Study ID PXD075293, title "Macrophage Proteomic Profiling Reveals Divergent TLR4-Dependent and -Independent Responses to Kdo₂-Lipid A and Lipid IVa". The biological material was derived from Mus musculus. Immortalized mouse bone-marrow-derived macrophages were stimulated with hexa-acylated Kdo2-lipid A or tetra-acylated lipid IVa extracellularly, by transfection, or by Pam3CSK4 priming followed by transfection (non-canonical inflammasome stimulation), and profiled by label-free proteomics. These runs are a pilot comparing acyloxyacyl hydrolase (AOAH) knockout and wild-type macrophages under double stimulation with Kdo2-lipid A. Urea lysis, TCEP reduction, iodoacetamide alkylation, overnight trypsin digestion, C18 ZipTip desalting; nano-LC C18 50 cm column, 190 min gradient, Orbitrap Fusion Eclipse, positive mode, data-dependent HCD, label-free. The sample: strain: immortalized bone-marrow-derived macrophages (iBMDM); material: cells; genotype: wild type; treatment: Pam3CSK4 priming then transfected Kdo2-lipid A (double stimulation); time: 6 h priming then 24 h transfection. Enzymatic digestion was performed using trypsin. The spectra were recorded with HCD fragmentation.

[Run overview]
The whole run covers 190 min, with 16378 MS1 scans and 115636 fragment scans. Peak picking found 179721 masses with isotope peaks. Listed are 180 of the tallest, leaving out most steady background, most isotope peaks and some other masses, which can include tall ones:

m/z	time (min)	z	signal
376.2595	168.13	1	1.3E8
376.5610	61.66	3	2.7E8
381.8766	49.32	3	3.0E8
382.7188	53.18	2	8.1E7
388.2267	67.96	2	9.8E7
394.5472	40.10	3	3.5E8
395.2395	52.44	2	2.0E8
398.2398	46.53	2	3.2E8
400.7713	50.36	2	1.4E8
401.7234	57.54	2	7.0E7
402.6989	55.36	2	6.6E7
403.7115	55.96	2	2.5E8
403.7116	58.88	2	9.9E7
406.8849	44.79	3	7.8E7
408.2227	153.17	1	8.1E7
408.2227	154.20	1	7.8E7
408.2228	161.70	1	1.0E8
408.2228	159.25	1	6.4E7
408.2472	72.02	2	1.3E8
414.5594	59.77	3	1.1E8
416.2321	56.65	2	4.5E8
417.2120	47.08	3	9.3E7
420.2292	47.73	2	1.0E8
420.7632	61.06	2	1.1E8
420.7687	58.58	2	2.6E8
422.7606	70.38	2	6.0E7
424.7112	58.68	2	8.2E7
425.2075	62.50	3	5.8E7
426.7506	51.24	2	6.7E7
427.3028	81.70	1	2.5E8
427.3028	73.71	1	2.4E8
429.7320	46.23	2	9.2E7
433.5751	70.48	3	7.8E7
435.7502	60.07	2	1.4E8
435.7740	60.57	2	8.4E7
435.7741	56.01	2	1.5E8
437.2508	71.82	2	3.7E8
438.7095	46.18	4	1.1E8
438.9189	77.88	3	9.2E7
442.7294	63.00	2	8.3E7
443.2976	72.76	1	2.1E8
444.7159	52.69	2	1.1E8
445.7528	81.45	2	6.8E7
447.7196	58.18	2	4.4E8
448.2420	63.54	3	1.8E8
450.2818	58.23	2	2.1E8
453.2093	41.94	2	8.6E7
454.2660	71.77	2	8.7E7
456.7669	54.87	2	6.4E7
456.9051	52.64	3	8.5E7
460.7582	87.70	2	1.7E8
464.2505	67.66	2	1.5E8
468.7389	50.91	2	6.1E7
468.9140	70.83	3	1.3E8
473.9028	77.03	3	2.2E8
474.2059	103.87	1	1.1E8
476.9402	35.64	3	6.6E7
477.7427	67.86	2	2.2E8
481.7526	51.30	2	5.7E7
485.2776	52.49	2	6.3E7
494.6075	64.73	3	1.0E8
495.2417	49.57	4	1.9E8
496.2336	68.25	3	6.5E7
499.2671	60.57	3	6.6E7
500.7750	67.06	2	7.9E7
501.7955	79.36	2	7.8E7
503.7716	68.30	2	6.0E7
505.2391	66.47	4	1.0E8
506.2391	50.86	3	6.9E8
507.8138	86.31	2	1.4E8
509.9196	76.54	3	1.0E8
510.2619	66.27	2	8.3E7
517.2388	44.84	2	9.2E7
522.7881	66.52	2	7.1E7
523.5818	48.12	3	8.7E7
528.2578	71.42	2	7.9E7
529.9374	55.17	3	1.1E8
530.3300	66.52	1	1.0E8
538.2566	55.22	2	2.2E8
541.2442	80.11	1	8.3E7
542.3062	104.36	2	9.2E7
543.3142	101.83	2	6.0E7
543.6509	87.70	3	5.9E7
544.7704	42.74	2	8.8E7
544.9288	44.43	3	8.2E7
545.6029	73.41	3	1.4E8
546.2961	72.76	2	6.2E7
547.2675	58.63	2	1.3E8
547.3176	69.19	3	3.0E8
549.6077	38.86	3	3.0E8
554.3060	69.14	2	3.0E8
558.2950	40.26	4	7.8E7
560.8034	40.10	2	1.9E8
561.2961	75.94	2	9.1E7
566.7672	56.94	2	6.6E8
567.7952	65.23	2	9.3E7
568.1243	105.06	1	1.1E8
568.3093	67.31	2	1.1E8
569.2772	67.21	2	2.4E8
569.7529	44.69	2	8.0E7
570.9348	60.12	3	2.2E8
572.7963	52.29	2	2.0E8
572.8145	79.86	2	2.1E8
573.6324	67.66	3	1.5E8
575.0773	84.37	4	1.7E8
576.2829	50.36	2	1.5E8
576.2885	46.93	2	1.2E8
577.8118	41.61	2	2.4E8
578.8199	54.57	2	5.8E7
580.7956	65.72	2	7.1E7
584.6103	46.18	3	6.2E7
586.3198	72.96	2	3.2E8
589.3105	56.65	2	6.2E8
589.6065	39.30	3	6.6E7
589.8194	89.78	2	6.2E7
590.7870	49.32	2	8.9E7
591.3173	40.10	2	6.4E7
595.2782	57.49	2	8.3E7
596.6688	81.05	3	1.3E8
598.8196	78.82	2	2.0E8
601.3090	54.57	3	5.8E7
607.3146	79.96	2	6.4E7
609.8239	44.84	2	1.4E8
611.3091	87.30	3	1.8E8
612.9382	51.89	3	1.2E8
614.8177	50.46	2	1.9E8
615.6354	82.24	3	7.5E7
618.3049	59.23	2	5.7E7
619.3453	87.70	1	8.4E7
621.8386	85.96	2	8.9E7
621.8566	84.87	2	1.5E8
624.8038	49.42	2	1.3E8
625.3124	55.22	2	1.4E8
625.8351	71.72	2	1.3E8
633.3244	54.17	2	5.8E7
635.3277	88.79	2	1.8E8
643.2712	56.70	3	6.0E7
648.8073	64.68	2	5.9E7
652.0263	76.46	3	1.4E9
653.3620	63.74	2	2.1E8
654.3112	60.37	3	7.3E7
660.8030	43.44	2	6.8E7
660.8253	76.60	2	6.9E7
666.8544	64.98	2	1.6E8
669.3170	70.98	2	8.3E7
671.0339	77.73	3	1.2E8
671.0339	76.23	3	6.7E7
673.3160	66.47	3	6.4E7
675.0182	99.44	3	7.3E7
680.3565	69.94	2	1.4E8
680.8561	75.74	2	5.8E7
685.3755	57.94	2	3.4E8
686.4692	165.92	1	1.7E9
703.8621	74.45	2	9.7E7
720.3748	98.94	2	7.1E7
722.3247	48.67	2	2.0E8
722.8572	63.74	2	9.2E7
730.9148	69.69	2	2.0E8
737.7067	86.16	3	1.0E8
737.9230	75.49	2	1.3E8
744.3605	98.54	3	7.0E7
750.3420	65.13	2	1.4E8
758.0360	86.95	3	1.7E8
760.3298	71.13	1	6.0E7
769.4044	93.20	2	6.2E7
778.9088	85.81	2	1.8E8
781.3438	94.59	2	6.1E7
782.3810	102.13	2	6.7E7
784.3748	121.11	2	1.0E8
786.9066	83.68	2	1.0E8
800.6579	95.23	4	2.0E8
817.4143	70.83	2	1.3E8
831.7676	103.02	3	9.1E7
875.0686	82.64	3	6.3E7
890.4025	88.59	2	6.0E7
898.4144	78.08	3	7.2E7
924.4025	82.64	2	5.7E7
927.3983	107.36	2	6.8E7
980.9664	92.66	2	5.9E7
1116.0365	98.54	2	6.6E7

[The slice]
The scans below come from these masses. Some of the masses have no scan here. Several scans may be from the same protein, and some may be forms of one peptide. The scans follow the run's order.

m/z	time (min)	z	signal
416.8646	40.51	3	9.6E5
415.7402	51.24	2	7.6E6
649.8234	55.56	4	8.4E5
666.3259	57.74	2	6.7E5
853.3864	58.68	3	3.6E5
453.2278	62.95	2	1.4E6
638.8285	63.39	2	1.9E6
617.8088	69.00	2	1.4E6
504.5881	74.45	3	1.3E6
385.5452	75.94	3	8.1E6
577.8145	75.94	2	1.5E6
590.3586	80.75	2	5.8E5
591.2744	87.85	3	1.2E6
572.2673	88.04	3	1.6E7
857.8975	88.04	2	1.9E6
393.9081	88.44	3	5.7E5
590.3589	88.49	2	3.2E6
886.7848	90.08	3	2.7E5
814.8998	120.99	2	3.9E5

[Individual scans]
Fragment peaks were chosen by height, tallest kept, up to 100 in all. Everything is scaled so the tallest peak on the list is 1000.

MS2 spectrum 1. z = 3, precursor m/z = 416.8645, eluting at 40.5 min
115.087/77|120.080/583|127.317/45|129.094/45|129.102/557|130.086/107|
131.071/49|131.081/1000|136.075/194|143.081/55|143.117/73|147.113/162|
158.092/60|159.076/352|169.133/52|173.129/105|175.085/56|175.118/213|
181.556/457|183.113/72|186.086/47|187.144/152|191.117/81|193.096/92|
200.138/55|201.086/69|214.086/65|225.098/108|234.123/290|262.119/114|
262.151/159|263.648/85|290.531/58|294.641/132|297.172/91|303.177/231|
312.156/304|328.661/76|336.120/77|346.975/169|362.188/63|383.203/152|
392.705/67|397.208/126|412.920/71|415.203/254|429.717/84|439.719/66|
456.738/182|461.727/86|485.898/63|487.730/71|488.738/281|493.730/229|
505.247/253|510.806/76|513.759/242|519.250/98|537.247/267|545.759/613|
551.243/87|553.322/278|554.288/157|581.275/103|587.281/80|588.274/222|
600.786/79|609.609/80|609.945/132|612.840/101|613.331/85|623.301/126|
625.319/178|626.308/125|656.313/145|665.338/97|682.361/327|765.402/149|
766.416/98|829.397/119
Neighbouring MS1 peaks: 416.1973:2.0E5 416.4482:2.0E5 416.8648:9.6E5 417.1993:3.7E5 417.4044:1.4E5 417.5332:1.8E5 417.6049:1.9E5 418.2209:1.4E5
Likeliest peptide: SANFM(ox)EHIQR
Confidence: very strong, 99%
From: E3 ubiquitin-protein ligase RNF114 (Rnf114, Q9ET26)
Ions assigned: y1 at 175.118 | y2 at 303.177 | y4 at 553.322 | y5 at 682.361 | y6 at 829.397 | y6(2+) at 415.203 | y7(2+) at 488.738 | y8(2+) at 545.759 | y9(2+) at 581.275 | b2 at 159.076 | y1-NH3 at 158.092 | y5-NH3 at 665.338 | y6-CH4SO at 765.402 | y6-CH4SO(2+) at 383.203 | y7-CH4SO(2+) at 456.738 | y8-CH4SO(2+) at 513.759 | y8-NH3(2+) at 537.247 | a2 at 131.081 | Imm-F at 120.080

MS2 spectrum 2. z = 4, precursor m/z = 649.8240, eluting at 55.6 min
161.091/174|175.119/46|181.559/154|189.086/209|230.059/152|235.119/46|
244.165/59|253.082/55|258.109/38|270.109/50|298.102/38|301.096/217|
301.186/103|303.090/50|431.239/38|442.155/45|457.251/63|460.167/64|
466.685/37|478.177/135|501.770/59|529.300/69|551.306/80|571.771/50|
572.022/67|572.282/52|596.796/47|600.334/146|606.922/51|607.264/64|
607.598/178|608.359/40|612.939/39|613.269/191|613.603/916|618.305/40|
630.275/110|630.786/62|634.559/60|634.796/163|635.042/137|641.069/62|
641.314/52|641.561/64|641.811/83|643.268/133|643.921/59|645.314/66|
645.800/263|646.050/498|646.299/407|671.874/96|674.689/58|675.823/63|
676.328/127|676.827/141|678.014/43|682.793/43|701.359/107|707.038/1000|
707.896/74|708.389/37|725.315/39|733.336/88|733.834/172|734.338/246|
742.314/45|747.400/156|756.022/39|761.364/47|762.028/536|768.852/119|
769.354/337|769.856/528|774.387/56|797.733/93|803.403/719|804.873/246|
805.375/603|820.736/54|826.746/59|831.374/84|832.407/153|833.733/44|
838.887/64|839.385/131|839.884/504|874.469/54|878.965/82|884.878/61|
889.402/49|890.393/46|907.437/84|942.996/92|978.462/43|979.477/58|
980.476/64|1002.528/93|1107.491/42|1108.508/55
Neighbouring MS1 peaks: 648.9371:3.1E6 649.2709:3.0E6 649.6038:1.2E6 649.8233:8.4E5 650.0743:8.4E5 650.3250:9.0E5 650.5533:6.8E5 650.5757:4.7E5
Likeliest peptide: TSSSDPHQSQQAQLVQATANKVDR
Confidence: very strong, 99%
From: a variant or close relative of Signal transducer and activator of transcription 2 (Stat2, Q9WVL2)
Ions assigned: y1 at 175.119 | y8 at 874.469 | y9 at 1002.528 | y9(2+) at 501.770 | y10(2+) at 551.306 | y12(2+) at 671.874 | y16(2+) at 878.965 | y17(2+) at 942.996 | y18(3+) at 674.689 | y19(3+) at 707.038 | y21(3+) at 774.387 | y22(3+) at 803.403 | y23(3+) at 832.407 | b2 at 189.086 | b5 at 478.177 | b3-H2O at 258.109 | b5-H2O at 460.167 | b13-H2O(2+) at 682.793 | a2 at 161.091 | p-H2O(4+) at 645.314

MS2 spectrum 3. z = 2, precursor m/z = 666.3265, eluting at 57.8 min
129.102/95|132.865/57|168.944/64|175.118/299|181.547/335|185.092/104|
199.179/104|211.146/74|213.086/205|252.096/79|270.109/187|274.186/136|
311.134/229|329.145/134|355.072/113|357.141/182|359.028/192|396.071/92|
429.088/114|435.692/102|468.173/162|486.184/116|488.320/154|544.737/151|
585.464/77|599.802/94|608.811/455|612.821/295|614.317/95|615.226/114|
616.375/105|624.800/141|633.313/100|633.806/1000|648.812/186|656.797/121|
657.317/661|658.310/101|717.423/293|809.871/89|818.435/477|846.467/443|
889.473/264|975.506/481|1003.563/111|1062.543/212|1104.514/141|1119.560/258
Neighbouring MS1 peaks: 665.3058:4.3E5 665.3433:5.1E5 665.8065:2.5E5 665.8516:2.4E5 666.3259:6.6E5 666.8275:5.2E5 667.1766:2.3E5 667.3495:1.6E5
Likeliest peptide: DPGSEETQTLVR
Confidence: very strong, 99%
From: Elongation factor 1-gamma (Eef1g, Q9D8N0)
Ions assigned: y1 at 175.118 | y2 at 274.186 | y4 at 488.320 | y5 at 616.375 | y6 at 717.423 | y7 at 846.467 | y8 at 975.506 | y9 at 1062.543 | y10 at 1119.560 | y11(2+) at 608.811 | b2 at 213.086 | b3 at 270.109 | b4 at 357.141 | b5 at 486.184 | b6 at 615.226 | y11-H2O(2+) at 599.802 | b3-H2O at 252.096 | b5-H2O at 468.173 | a2 at 185.092 | a4 at 329.145 | p-H2O(2+) at 657.317

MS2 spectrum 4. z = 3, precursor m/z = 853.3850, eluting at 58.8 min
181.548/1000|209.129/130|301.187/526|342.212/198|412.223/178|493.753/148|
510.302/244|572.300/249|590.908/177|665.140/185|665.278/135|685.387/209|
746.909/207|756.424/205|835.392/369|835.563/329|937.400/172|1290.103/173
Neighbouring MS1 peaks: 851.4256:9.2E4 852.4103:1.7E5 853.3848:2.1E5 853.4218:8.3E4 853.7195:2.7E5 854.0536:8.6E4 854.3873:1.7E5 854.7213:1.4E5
Likeliest peptide: KAAAPAPEEEM(ox)DEC(cam)EQALAAEPK(cam)
Confidence: very weak, 35%
From: Elongation factor 1-gamma (Eef1g, Q9D8N0), if the peptide is right
Ions assigned: y2 at 301.187 | y5 at 572.300 | y6 at 685.387 | y7 at 756.424 | b4 at 342.212 | b6 at 510.302 | y3-H2O at 412.223

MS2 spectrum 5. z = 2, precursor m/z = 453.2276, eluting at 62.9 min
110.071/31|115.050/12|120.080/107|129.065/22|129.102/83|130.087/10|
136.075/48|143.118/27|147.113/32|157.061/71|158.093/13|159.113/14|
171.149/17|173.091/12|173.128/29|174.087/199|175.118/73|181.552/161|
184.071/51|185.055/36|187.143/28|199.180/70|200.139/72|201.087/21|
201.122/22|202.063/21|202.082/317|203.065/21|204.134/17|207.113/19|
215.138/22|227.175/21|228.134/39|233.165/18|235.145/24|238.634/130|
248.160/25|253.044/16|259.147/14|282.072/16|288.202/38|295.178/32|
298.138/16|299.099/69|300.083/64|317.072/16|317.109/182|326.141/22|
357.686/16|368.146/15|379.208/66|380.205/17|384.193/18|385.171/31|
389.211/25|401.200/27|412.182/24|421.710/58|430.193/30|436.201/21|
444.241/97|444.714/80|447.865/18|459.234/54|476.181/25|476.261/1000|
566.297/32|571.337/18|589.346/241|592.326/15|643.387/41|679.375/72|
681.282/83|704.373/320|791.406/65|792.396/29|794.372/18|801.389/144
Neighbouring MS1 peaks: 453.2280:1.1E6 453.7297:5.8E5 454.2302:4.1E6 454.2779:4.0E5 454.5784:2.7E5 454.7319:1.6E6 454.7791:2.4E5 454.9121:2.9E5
Likeliest peptide: NSDLPGFR
Confidence: very strong, 99%
From: Signal transducer and activator of transcription 2 (Stat2, Q9WVL2)
Ions assigned: y1 at 175.118 | y3 at 379.208 | y4 at 476.261 | y4(2+) at 238.634 | y5 at 589.346 | y5(2+) at 295.178 | y6 at 704.373 | y7 at 791.406 | b2 at 202.082 | b3 at 317.109 | b4 at 430.193 | y1-NH3 at 158.093 | y4-NH3 at 459.234 | b2-H2O at 184.071 | b2-NH3 at 185.055 | b3-H2O at 299.099 | b3-NH3 at 300.083 | b4-H2O at 412.182 | a2 at 174.087 | p-NH3(2+) at 444.714 | internal-SD at 203.065 | Imm-F at 120.080

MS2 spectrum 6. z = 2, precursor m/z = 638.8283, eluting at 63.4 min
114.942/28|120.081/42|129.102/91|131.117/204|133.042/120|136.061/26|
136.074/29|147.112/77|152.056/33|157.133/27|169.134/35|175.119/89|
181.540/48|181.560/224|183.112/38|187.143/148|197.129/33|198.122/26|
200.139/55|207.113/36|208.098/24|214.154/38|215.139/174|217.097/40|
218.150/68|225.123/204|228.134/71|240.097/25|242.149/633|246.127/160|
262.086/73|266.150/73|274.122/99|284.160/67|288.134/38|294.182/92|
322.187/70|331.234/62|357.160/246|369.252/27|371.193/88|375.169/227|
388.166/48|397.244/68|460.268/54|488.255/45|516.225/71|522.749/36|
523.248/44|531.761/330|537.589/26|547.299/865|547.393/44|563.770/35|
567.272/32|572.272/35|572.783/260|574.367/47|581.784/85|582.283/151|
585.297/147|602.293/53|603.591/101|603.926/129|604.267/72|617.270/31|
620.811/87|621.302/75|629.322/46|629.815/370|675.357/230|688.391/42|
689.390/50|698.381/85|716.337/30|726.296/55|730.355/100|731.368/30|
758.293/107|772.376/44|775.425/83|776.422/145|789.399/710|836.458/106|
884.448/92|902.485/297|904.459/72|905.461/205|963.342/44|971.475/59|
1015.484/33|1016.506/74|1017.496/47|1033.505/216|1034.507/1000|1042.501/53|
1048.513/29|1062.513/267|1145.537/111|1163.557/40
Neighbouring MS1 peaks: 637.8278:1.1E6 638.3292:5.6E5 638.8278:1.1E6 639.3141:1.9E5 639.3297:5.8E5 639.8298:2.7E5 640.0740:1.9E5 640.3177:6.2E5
Likeliest peptide: LTC(cam)INQPQFR
Confidence: very strong, 99%
From: Elongation factor 1-gamma (Eef1g, Q9D8N0)
Ions assigned: y1 at 175.119 | y2 at 322.187 | y4 at 547.299 | y5 at 675.357 | y6 at 789.399 | y7 at 902.485 | y8 at 1062.513 | y8(2+) at 531.761 | y9 at 1163.557 | y9(2+) at 582.283 | b2 at 215.139 | b3 at 375.169 | b4 at 488.255 | b5 at 602.293 | b6 at 730.355 | y6-NH3 at 772.376 | y8-NH3(2+) at 523.248 | b2-H2O at 197.129 | b3-H2O at 357.160 | a2 at 187.143 | p-H2O(2+) at 629.815 | internal-C(cam)IN at 388.166 | internal-C(cam)INQ at 516.225 | Imm-F at 120.081 | Imm-C(cam) at 133.042

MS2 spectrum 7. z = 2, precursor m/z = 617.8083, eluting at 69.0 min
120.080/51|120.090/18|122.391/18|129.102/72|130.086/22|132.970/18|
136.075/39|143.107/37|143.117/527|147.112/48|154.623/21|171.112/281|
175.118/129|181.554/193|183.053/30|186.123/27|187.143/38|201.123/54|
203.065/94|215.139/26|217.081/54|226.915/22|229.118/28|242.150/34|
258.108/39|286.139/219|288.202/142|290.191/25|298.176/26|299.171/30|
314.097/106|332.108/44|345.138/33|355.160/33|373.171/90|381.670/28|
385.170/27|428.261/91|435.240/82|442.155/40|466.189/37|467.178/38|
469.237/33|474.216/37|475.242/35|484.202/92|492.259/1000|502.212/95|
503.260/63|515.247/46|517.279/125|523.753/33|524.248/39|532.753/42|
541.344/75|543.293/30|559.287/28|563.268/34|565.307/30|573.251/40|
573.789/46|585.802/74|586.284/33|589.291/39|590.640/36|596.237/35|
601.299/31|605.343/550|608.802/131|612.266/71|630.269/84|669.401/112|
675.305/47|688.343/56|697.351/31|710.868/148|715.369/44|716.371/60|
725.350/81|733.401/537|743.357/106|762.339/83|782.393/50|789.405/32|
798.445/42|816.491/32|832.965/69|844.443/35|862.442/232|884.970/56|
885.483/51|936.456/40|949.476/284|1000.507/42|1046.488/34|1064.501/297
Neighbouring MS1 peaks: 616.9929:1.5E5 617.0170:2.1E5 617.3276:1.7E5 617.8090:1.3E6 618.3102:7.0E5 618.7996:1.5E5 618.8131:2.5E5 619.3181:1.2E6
Likeliest peptide: GLDSEQLGM(ox)LR
Confidence: very strong, 99%
From: Signal transducer and activator of transcription 2 (Stat2, Q9WVL2)
Ions assigned: y1 at 175.118 | y2 at 288.202 | y3 at 435.240 | y4 at 492.259 | y5 at 605.343 | y6 at 733.401 | y7 at 862.442 | y8 at 949.476 | y8(2+) at 475.242 | y9 at 1064.501 | y9(2+) at 532.753 | y10(2+) at 589.291 | b2 at 171.112 | b3 at 286.139 | b4 at 373.171 | b5 at 502.212 | b6 at 630.269 | b7 at 743.357 | y4-CH4SO at 428.261 | y5-CH4SO at 541.344 | y6-CH4SO at 669.401 | y6-NH3 at 716.371 | y7-CH4SO at 798.445 | y8-CH4SO at 885.483 | y9-CH4SO at 1000.507 | y9-H2O at 1046.488 | y9-H2O(2+) at 523.753 | b4-H2O at 355.160 | b5-H2O at 484.202 | b6-H2O at 612.266 | b7-H2O at 725.350 | a2 at 143.117 | a5 at 474.216 | p-H2O(2+) at 608.802 | internal-LD-CO at 201.123 | internal-DS at 203.065 | internal-SE at 217.081 | internal-LD at 229.118 | internal-QL at 242.150 | internal-EQ at 258.108 | internal-QLG at 299.171 | internal-DSE-H2O at 314.097 | internal-DSE at 332.108 | internal-SEQ at 345.138

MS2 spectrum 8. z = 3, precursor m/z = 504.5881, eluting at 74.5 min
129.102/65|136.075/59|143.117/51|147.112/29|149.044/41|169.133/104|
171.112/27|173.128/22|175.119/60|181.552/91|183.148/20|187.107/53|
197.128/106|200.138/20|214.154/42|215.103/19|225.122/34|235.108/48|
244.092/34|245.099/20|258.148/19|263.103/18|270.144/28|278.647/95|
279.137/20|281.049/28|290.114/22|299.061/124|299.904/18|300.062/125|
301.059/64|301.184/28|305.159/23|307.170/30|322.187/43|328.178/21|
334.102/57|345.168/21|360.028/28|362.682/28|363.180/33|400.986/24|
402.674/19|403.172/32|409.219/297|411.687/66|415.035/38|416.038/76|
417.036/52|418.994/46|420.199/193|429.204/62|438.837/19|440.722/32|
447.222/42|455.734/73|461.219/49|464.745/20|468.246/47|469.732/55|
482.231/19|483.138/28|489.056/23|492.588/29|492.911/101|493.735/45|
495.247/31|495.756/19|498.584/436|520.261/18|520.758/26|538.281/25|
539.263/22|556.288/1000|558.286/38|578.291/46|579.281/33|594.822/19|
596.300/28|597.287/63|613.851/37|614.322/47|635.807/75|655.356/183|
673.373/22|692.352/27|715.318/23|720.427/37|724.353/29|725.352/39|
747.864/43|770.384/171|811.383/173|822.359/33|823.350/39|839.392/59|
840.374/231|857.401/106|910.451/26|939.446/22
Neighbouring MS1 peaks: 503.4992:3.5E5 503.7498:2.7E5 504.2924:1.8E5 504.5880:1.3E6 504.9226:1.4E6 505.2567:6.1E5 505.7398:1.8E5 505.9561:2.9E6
Likeliest peptide: QLKDEQDVFSFR
Confidence: very strong, 99%
From: Signal transducer and activator of transcription 2 (Stat2, Q9WVL2)
Ions assigned: y1 at 175.119 | y2 at 322.187 | y3 at 409.219 | y4 at 556.288 | y4(2+) at 278.647 | y5 at 655.356 | y5(2+) at 328.178 | y6 at 770.384 | y10(2+) at 635.807 | y11(2+) at 692.352 | b7 at 857.401 | b7(2+) at 429.204 | y2-NH3 at 305.159 | y4-H2O at 538.281 | y4-NH3 at 539.263 | y7-H2O(2+) at 440.722 | b2-NH3 at 225.122 | b4-NH3 at 468.246 | b5-H2O at 596.300 | b5-NH3 at 597.287 | b6-NH3 at 725.352 | b6-H2O(2+) at 362.682 | b6-NH3(2+) at 363.180 | b7-H2O at 839.392 | b7-NH3 at 840.374 | b7-H2O(2+) at 420.199 | b8-NH3 at 939.446 | b8-H2O(2+) at 469.732 | a2 at 214.154 | p-H2O(3+) at 498.584 | internal-DV-CO at 187.107 | internal-DV at 215.103 | internal-FS at 235.108 | internal-QD at 244.092

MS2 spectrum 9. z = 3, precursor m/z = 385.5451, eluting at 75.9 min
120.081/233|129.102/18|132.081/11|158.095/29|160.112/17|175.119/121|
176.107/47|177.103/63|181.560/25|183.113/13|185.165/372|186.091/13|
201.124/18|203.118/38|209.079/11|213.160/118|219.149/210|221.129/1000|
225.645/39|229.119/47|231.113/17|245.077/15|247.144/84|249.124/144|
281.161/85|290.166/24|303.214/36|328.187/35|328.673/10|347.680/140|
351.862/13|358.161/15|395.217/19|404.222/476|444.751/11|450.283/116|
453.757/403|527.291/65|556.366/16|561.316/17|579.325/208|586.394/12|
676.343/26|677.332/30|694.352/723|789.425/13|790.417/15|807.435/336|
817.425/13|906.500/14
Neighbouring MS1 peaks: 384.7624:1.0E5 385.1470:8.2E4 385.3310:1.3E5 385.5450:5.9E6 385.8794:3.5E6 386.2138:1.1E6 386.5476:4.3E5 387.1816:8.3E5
Likeliest peptide: TFVLDEFKR
Confidence: very strong, 99%
From: Elongation factor 1-gamma (Eef1g, Q9D8N0)
Ions assigned: y1 at 175.119 | y2 at 303.214 | y3 at 450.283 | y3(2+) at 225.645 | y4 at 579.325 | y4(2+) at 290.166 | y5 at 694.352 | y5(2+) at 347.680 | y6 at 807.435 | y6(2+) at 404.222 | y7 at 906.500 | y7(2+) at 453.757 | y8(2+) at 527.291 | y8(3+) at 351.862 | b2 at 249.124 | y1-NH3 at 158.095 | y4-H2O at 561.316 | y4-H2O(2+) at 281.161 | y5-H2O at 676.343 | y5-NH3 at 677.332 | y6-H2O at 789.425 | y6-NH3 at 790.417 | y6-H2O(2+) at 395.217 | y7-H2O(2+) at 444.751 | b2-H2O at 231.113 | a2 at 221.129 | internal-VL-CO at 185.165 | internal-LD-CO at 201.124 | internal-VL at 213.160 | internal-FV-CO at 219.149 | internal-LD at 229.119 | internal-DE at 245.077 | internal-FV at 247.144 | internal-VLD at 328.187 | internal-LDE at 358.161 | Imm-F at 120.081

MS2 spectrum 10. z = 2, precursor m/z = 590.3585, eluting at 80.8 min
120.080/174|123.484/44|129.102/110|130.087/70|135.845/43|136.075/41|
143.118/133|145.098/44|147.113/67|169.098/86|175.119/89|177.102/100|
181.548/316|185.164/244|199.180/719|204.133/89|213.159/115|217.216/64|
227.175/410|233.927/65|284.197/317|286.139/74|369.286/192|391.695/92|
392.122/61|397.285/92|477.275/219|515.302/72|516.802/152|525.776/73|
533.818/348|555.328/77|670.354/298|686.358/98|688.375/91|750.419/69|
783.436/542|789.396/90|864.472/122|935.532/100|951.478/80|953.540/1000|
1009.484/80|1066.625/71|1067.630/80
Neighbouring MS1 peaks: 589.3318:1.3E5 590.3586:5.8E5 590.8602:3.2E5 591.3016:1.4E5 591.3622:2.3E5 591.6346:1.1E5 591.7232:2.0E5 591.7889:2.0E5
Likeliest peptide: ILGLLDTH(cam)LK
Confidence: moderate, 70%
From: Elongation factor 1-gamma (Eef1g, Q9D8N0), if the peptide is right
Ions assigned: y1 at 147.113 | y4 at 555.328 | y5 at 670.354 | y6 at 783.436 | y8 at 953.540 | y8(2+) at 477.275 | y9 at 1066.625 | y9(2+) at 533.818 | b2 at 227.175 | b3 at 284.197 | b4 at 397.285 | y1-H2O at 129.102 | y1-NH3 at 130.087 | y8-H2O at 935.532 | a2 at 199.180 | a4 at 369.286 | y9 M+1 at 1067.630

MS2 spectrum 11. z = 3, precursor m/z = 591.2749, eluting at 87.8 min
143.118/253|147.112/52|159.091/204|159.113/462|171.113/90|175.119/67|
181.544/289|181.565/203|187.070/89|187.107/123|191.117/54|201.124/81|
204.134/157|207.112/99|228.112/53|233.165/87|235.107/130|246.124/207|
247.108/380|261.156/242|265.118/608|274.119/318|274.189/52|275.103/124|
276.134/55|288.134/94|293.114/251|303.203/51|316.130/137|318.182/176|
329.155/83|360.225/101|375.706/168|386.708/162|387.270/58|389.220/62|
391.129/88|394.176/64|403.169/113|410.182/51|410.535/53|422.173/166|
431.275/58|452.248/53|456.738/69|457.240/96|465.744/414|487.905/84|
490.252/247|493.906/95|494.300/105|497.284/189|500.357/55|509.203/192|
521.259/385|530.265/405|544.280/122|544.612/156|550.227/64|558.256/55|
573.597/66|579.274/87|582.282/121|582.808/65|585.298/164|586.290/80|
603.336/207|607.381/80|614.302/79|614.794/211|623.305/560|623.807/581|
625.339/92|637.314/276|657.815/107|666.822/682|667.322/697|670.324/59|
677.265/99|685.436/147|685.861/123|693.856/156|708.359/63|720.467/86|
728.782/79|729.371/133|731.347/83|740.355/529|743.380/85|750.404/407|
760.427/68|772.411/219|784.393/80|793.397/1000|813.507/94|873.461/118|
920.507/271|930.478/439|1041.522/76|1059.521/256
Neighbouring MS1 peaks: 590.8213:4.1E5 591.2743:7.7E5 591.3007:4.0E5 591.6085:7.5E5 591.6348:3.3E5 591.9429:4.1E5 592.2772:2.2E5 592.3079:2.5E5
Likeliest peptide: EYFSWEGTFQHVGK(cam)
Confidence: moderate, 70%
From: Elongation factor 1-gamma (Eef1g, Q9D8N0), if the peptide is right
Ions assigned: y1 at 204.134 | y2 at 261.156 | y3 at 360.225 | y4 at 497.284 | y5 at 625.339 | y6 at 772.411 | y6(2+) at 386.708 | y7 at 873.461 | y8 at 930.478 | y8(2+) at 465.744 | y9 at 1059.521 | y9(2+) at 530.265 | y10(2+) at 623.305 | y11(2+) at 666.822 | y12(2+) at 740.355 | y12(3+) at 493.906 | b2 at 293.114 | y1-NH3 at 187.107 | y8-H2O(2+) at 456.738 | y9-H2O at 1041.522 | y9-H2O(2+) at 521.259 | y10-H2O(2+) at 614.302 | y10-NH3(2+) at 614.794 | y11-H2O(2+) at 657.815 | y12-H2O(2+) at 731.347 | b2-H2O at 275.103 | b3-H2O at 422.173 | b4-H2O at 509.203 | a2 at 265.118 | internal-EG at 187.070 | internal-FS-CO at 207.112 | internal-FS at 235.107 | internal-SW-CO at 246.124 | internal-SW at 274.119 | internal-FQ at 276.134 | internal-WE-CO at 288.134 | internal-WE at 316.130 | internal-FSWE at 550.227 | Imm-W at 159.091 | y10(2+) M+1 at 623.807 | y11(2+) M+1 at 667.322

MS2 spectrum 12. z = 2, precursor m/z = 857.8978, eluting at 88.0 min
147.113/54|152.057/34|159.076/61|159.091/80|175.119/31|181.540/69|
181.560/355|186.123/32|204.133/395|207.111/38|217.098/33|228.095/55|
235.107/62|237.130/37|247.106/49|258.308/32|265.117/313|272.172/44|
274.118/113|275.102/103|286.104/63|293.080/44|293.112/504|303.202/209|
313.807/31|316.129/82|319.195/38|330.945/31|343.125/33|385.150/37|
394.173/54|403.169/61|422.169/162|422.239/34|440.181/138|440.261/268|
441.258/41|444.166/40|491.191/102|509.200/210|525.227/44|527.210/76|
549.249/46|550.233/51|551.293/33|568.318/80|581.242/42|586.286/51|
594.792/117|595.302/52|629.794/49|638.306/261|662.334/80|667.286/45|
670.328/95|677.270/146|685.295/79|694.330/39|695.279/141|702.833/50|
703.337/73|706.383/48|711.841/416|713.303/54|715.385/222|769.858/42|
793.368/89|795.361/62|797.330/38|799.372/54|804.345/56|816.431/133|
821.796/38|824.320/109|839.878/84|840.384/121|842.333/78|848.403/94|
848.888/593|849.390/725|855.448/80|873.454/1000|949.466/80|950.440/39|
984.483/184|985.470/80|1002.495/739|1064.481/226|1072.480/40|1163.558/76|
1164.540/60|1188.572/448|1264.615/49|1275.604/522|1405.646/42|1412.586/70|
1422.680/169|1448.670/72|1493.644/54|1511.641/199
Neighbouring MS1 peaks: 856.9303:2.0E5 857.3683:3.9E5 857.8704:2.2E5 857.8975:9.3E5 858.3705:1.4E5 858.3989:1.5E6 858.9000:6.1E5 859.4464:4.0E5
Likeliest peptide: EYFSWEGTFQHVGK
Confidence: very strong, 99%
From: Elongation factor 1-gamma (Eef1g, Q9D8N0)
Ions assigned: y1 at 147.113 | y2 at 204.133 | y3 at 303.202 | y4 at 440.261 | y5 at 568.318 | y6 at 715.385 | y7 at 816.431 | y8 at 873.454 | y9 at 1002.495 | y10 at 1188.572 | y10(2+) at 594.792 | y11 at 1275.604 | y11(2+) at 638.306 | y12 at 1422.680 | y12(2+) at 711.841 | y13(2+) at 793.368 | b2 at 293.112 | b3 at 440.181 | b4 at 527.210 | b6 at 842.333 | b11 at 1412.586 | b12 at 1511.641 | y2-H2O at 186.123 | y5-NH3 at 551.293 | y8-H2O at 855.448 | y9-H2O at 984.483 | y9-NH3 at 985.470 | y11-NH3(2+) at 629.794 | y12-NH3 at 1405.646 | y12-H2O(2+) at 702.833 | b2-H2O at 275.102 | b3-H2O at 422.169 | b4-H2O at 509.200 | b5-H2O at 695.279 | b6-H2O at 824.320 | b12-H2O at 1493.644 | a2 at 265.117 | p-H2O(2+) at 848.888 | internal-GT at 159.076 | internal-FS-CO at 207.111 | internal-FS-H2O at 217.098 | internal-FS at 235.107 | internal-SW at 274.118 | internal-WE at 316.129 | Imm-W at 159.091 | y12-H2O(2+) M+1 at 703.337 | p-H2O(2+) M+1 at 849.390

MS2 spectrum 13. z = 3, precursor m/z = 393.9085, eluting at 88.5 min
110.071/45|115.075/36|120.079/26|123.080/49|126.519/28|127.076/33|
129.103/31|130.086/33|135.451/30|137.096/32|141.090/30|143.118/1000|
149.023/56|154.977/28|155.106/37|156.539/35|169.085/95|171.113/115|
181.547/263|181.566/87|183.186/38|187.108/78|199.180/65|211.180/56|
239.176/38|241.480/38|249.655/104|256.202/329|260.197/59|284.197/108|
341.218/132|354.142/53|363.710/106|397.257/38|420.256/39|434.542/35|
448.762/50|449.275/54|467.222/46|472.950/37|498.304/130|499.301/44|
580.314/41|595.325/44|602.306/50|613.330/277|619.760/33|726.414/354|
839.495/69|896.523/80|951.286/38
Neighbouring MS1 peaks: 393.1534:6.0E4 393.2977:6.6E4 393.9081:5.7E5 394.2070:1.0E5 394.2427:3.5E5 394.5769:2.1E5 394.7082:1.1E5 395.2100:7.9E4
Likeliest peptide: (cam)-ILGLLDTHLK
Confidence: strong, 85%
From: Elongation factor 1-gamma (Eef1g, Q9D8N0)
Ions assigned: y2 at 260.197 | y3 at 397.257 | y4 at 498.304 | y4(2+) at 249.655 | y5 at 613.330 | y6 at 726.414 | y6(2+) at 363.710 | y7 at 839.495 | y7(2+) at 420.256 | y8 at 896.523 | y8(2+) at 448.762 | b1 at 171.113 | b2 at 284.197 | b3 at 341.218 | y1-H2O at 129.103 | y1-NH3 at 130.086 | y5-H2O at 595.325 | a1 at 143.118 | a2 at 256.202 | internal-DTH at 354.142 | internal-LDTH at 467.222 | Imm-H at 110.071

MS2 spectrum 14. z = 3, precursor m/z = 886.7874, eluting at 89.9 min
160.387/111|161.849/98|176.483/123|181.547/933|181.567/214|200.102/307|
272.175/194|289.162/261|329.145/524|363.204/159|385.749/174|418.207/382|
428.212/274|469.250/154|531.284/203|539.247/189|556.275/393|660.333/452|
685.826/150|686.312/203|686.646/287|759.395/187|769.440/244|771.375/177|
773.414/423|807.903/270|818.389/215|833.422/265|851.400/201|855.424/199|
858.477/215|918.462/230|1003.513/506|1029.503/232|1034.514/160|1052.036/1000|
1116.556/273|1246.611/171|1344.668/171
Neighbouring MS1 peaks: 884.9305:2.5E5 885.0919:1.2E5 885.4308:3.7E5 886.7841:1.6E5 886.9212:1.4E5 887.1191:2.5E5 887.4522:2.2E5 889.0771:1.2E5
Likeliest peptide: AQEVQPPPAPEAVVESQQLEIENR
Confidence: very strong, 99%
From: Signal transducer and activator of transcription 2 (Stat2, Q9WVL2)
Ions assigned: y2 at 289.162 | y3 at 418.207 | y4 at 531.284 | y5 at 660.333 | y6 at 773.414 | y9 at 1116.556 | y11 at 1344.668 | y18(2+) at 1003.513 | y19(2+) at 1052.036 | b2 at 200.102 | b3 at 329.145 | b4 at 428.212 | b5 at 556.275 | b9 at 918.462 | b5-NH3 at 539.247 | internal-PPPA at 363.204

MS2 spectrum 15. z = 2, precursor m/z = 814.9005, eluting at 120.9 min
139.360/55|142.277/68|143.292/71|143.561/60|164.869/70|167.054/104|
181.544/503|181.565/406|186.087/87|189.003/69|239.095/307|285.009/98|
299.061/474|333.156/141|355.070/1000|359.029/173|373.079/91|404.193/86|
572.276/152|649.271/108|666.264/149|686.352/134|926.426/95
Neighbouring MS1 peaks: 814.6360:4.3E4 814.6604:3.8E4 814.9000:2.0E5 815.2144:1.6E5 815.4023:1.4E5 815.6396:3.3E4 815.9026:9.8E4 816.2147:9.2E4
Likeliest peptide: NAFASVILFGTNNSSS
Confidence: strong, 90%
From: Elongation factor 1-gamma (Eef1g, Q9D8N0)
Ions assigned: y7 at 666.264 | y9 at 926.426 | b2 at 186.087 | b3 at 333.156 | b4 at 404.193 | b6-H2O at 572.276 | b7-NH3 at 686.352

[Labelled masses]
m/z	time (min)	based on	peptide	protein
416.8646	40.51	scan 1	SANFM(ox)EHIQR	Rnf114
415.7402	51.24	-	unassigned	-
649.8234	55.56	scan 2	TSSSDPHQSQQAQLVQATANKVDR	a variant or close relative of Stat2
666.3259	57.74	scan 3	DPGSEETQTLVR	Eef1g
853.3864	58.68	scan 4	KAAAPAPEEEM(ox)DEC(cam)EQALAAEPK(cam) (only a guess)	Eef1g, if the peptide is right
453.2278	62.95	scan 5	NSDLPGFR	Stat2
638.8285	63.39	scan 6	LTC(cam)INQPQFR	Eef1g
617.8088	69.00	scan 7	GLDSEQLGM(ox)LR	Stat2
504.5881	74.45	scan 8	QLKDEQDVFSFR	Stat2
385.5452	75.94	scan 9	TFVLDEFKR	Eef1g
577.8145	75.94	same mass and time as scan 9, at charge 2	TFVLDEFKR	Eef1g
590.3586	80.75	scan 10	ILGLLDTH(cam)LK (uncertain)	Eef1g, if the peptide is right
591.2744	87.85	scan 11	EYFSWEGTFQHVGK(cam) (uncertain)	Eef1g, if the peptide is right
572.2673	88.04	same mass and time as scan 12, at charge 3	EYFSWEGTFQHVGK	Eef1g
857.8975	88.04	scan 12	EYFSWEGTFQHVGK	Eef1g
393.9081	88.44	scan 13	(cam)-ILGLLDTHLK	Eef1g
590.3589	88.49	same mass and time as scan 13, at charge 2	(cam)-ILGLLDTHLK	Eef1g
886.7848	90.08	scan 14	AQEVQPPPAPEAVVESQQLEIENR	Stat2
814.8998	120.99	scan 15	NAFASVILFGTNNSSS	Eef1g

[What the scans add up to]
- Scans 2, 5, 7, 8 and 14: 5 peptides of Signal transducer and activator of transcription 2 (Stat2, Q9WVL2) or of its close relatives.
- Scans 3, 6, 9, 12, 13 and 15: 6 peptides of Elongation factor 1-gamma (Eef1g, Q9D8N0). These scans cover residues 138-147, 192-201, 287-295, 355-370 and 403-428 of its 437 residues. Scans 4, 10 and 11 may belong here too.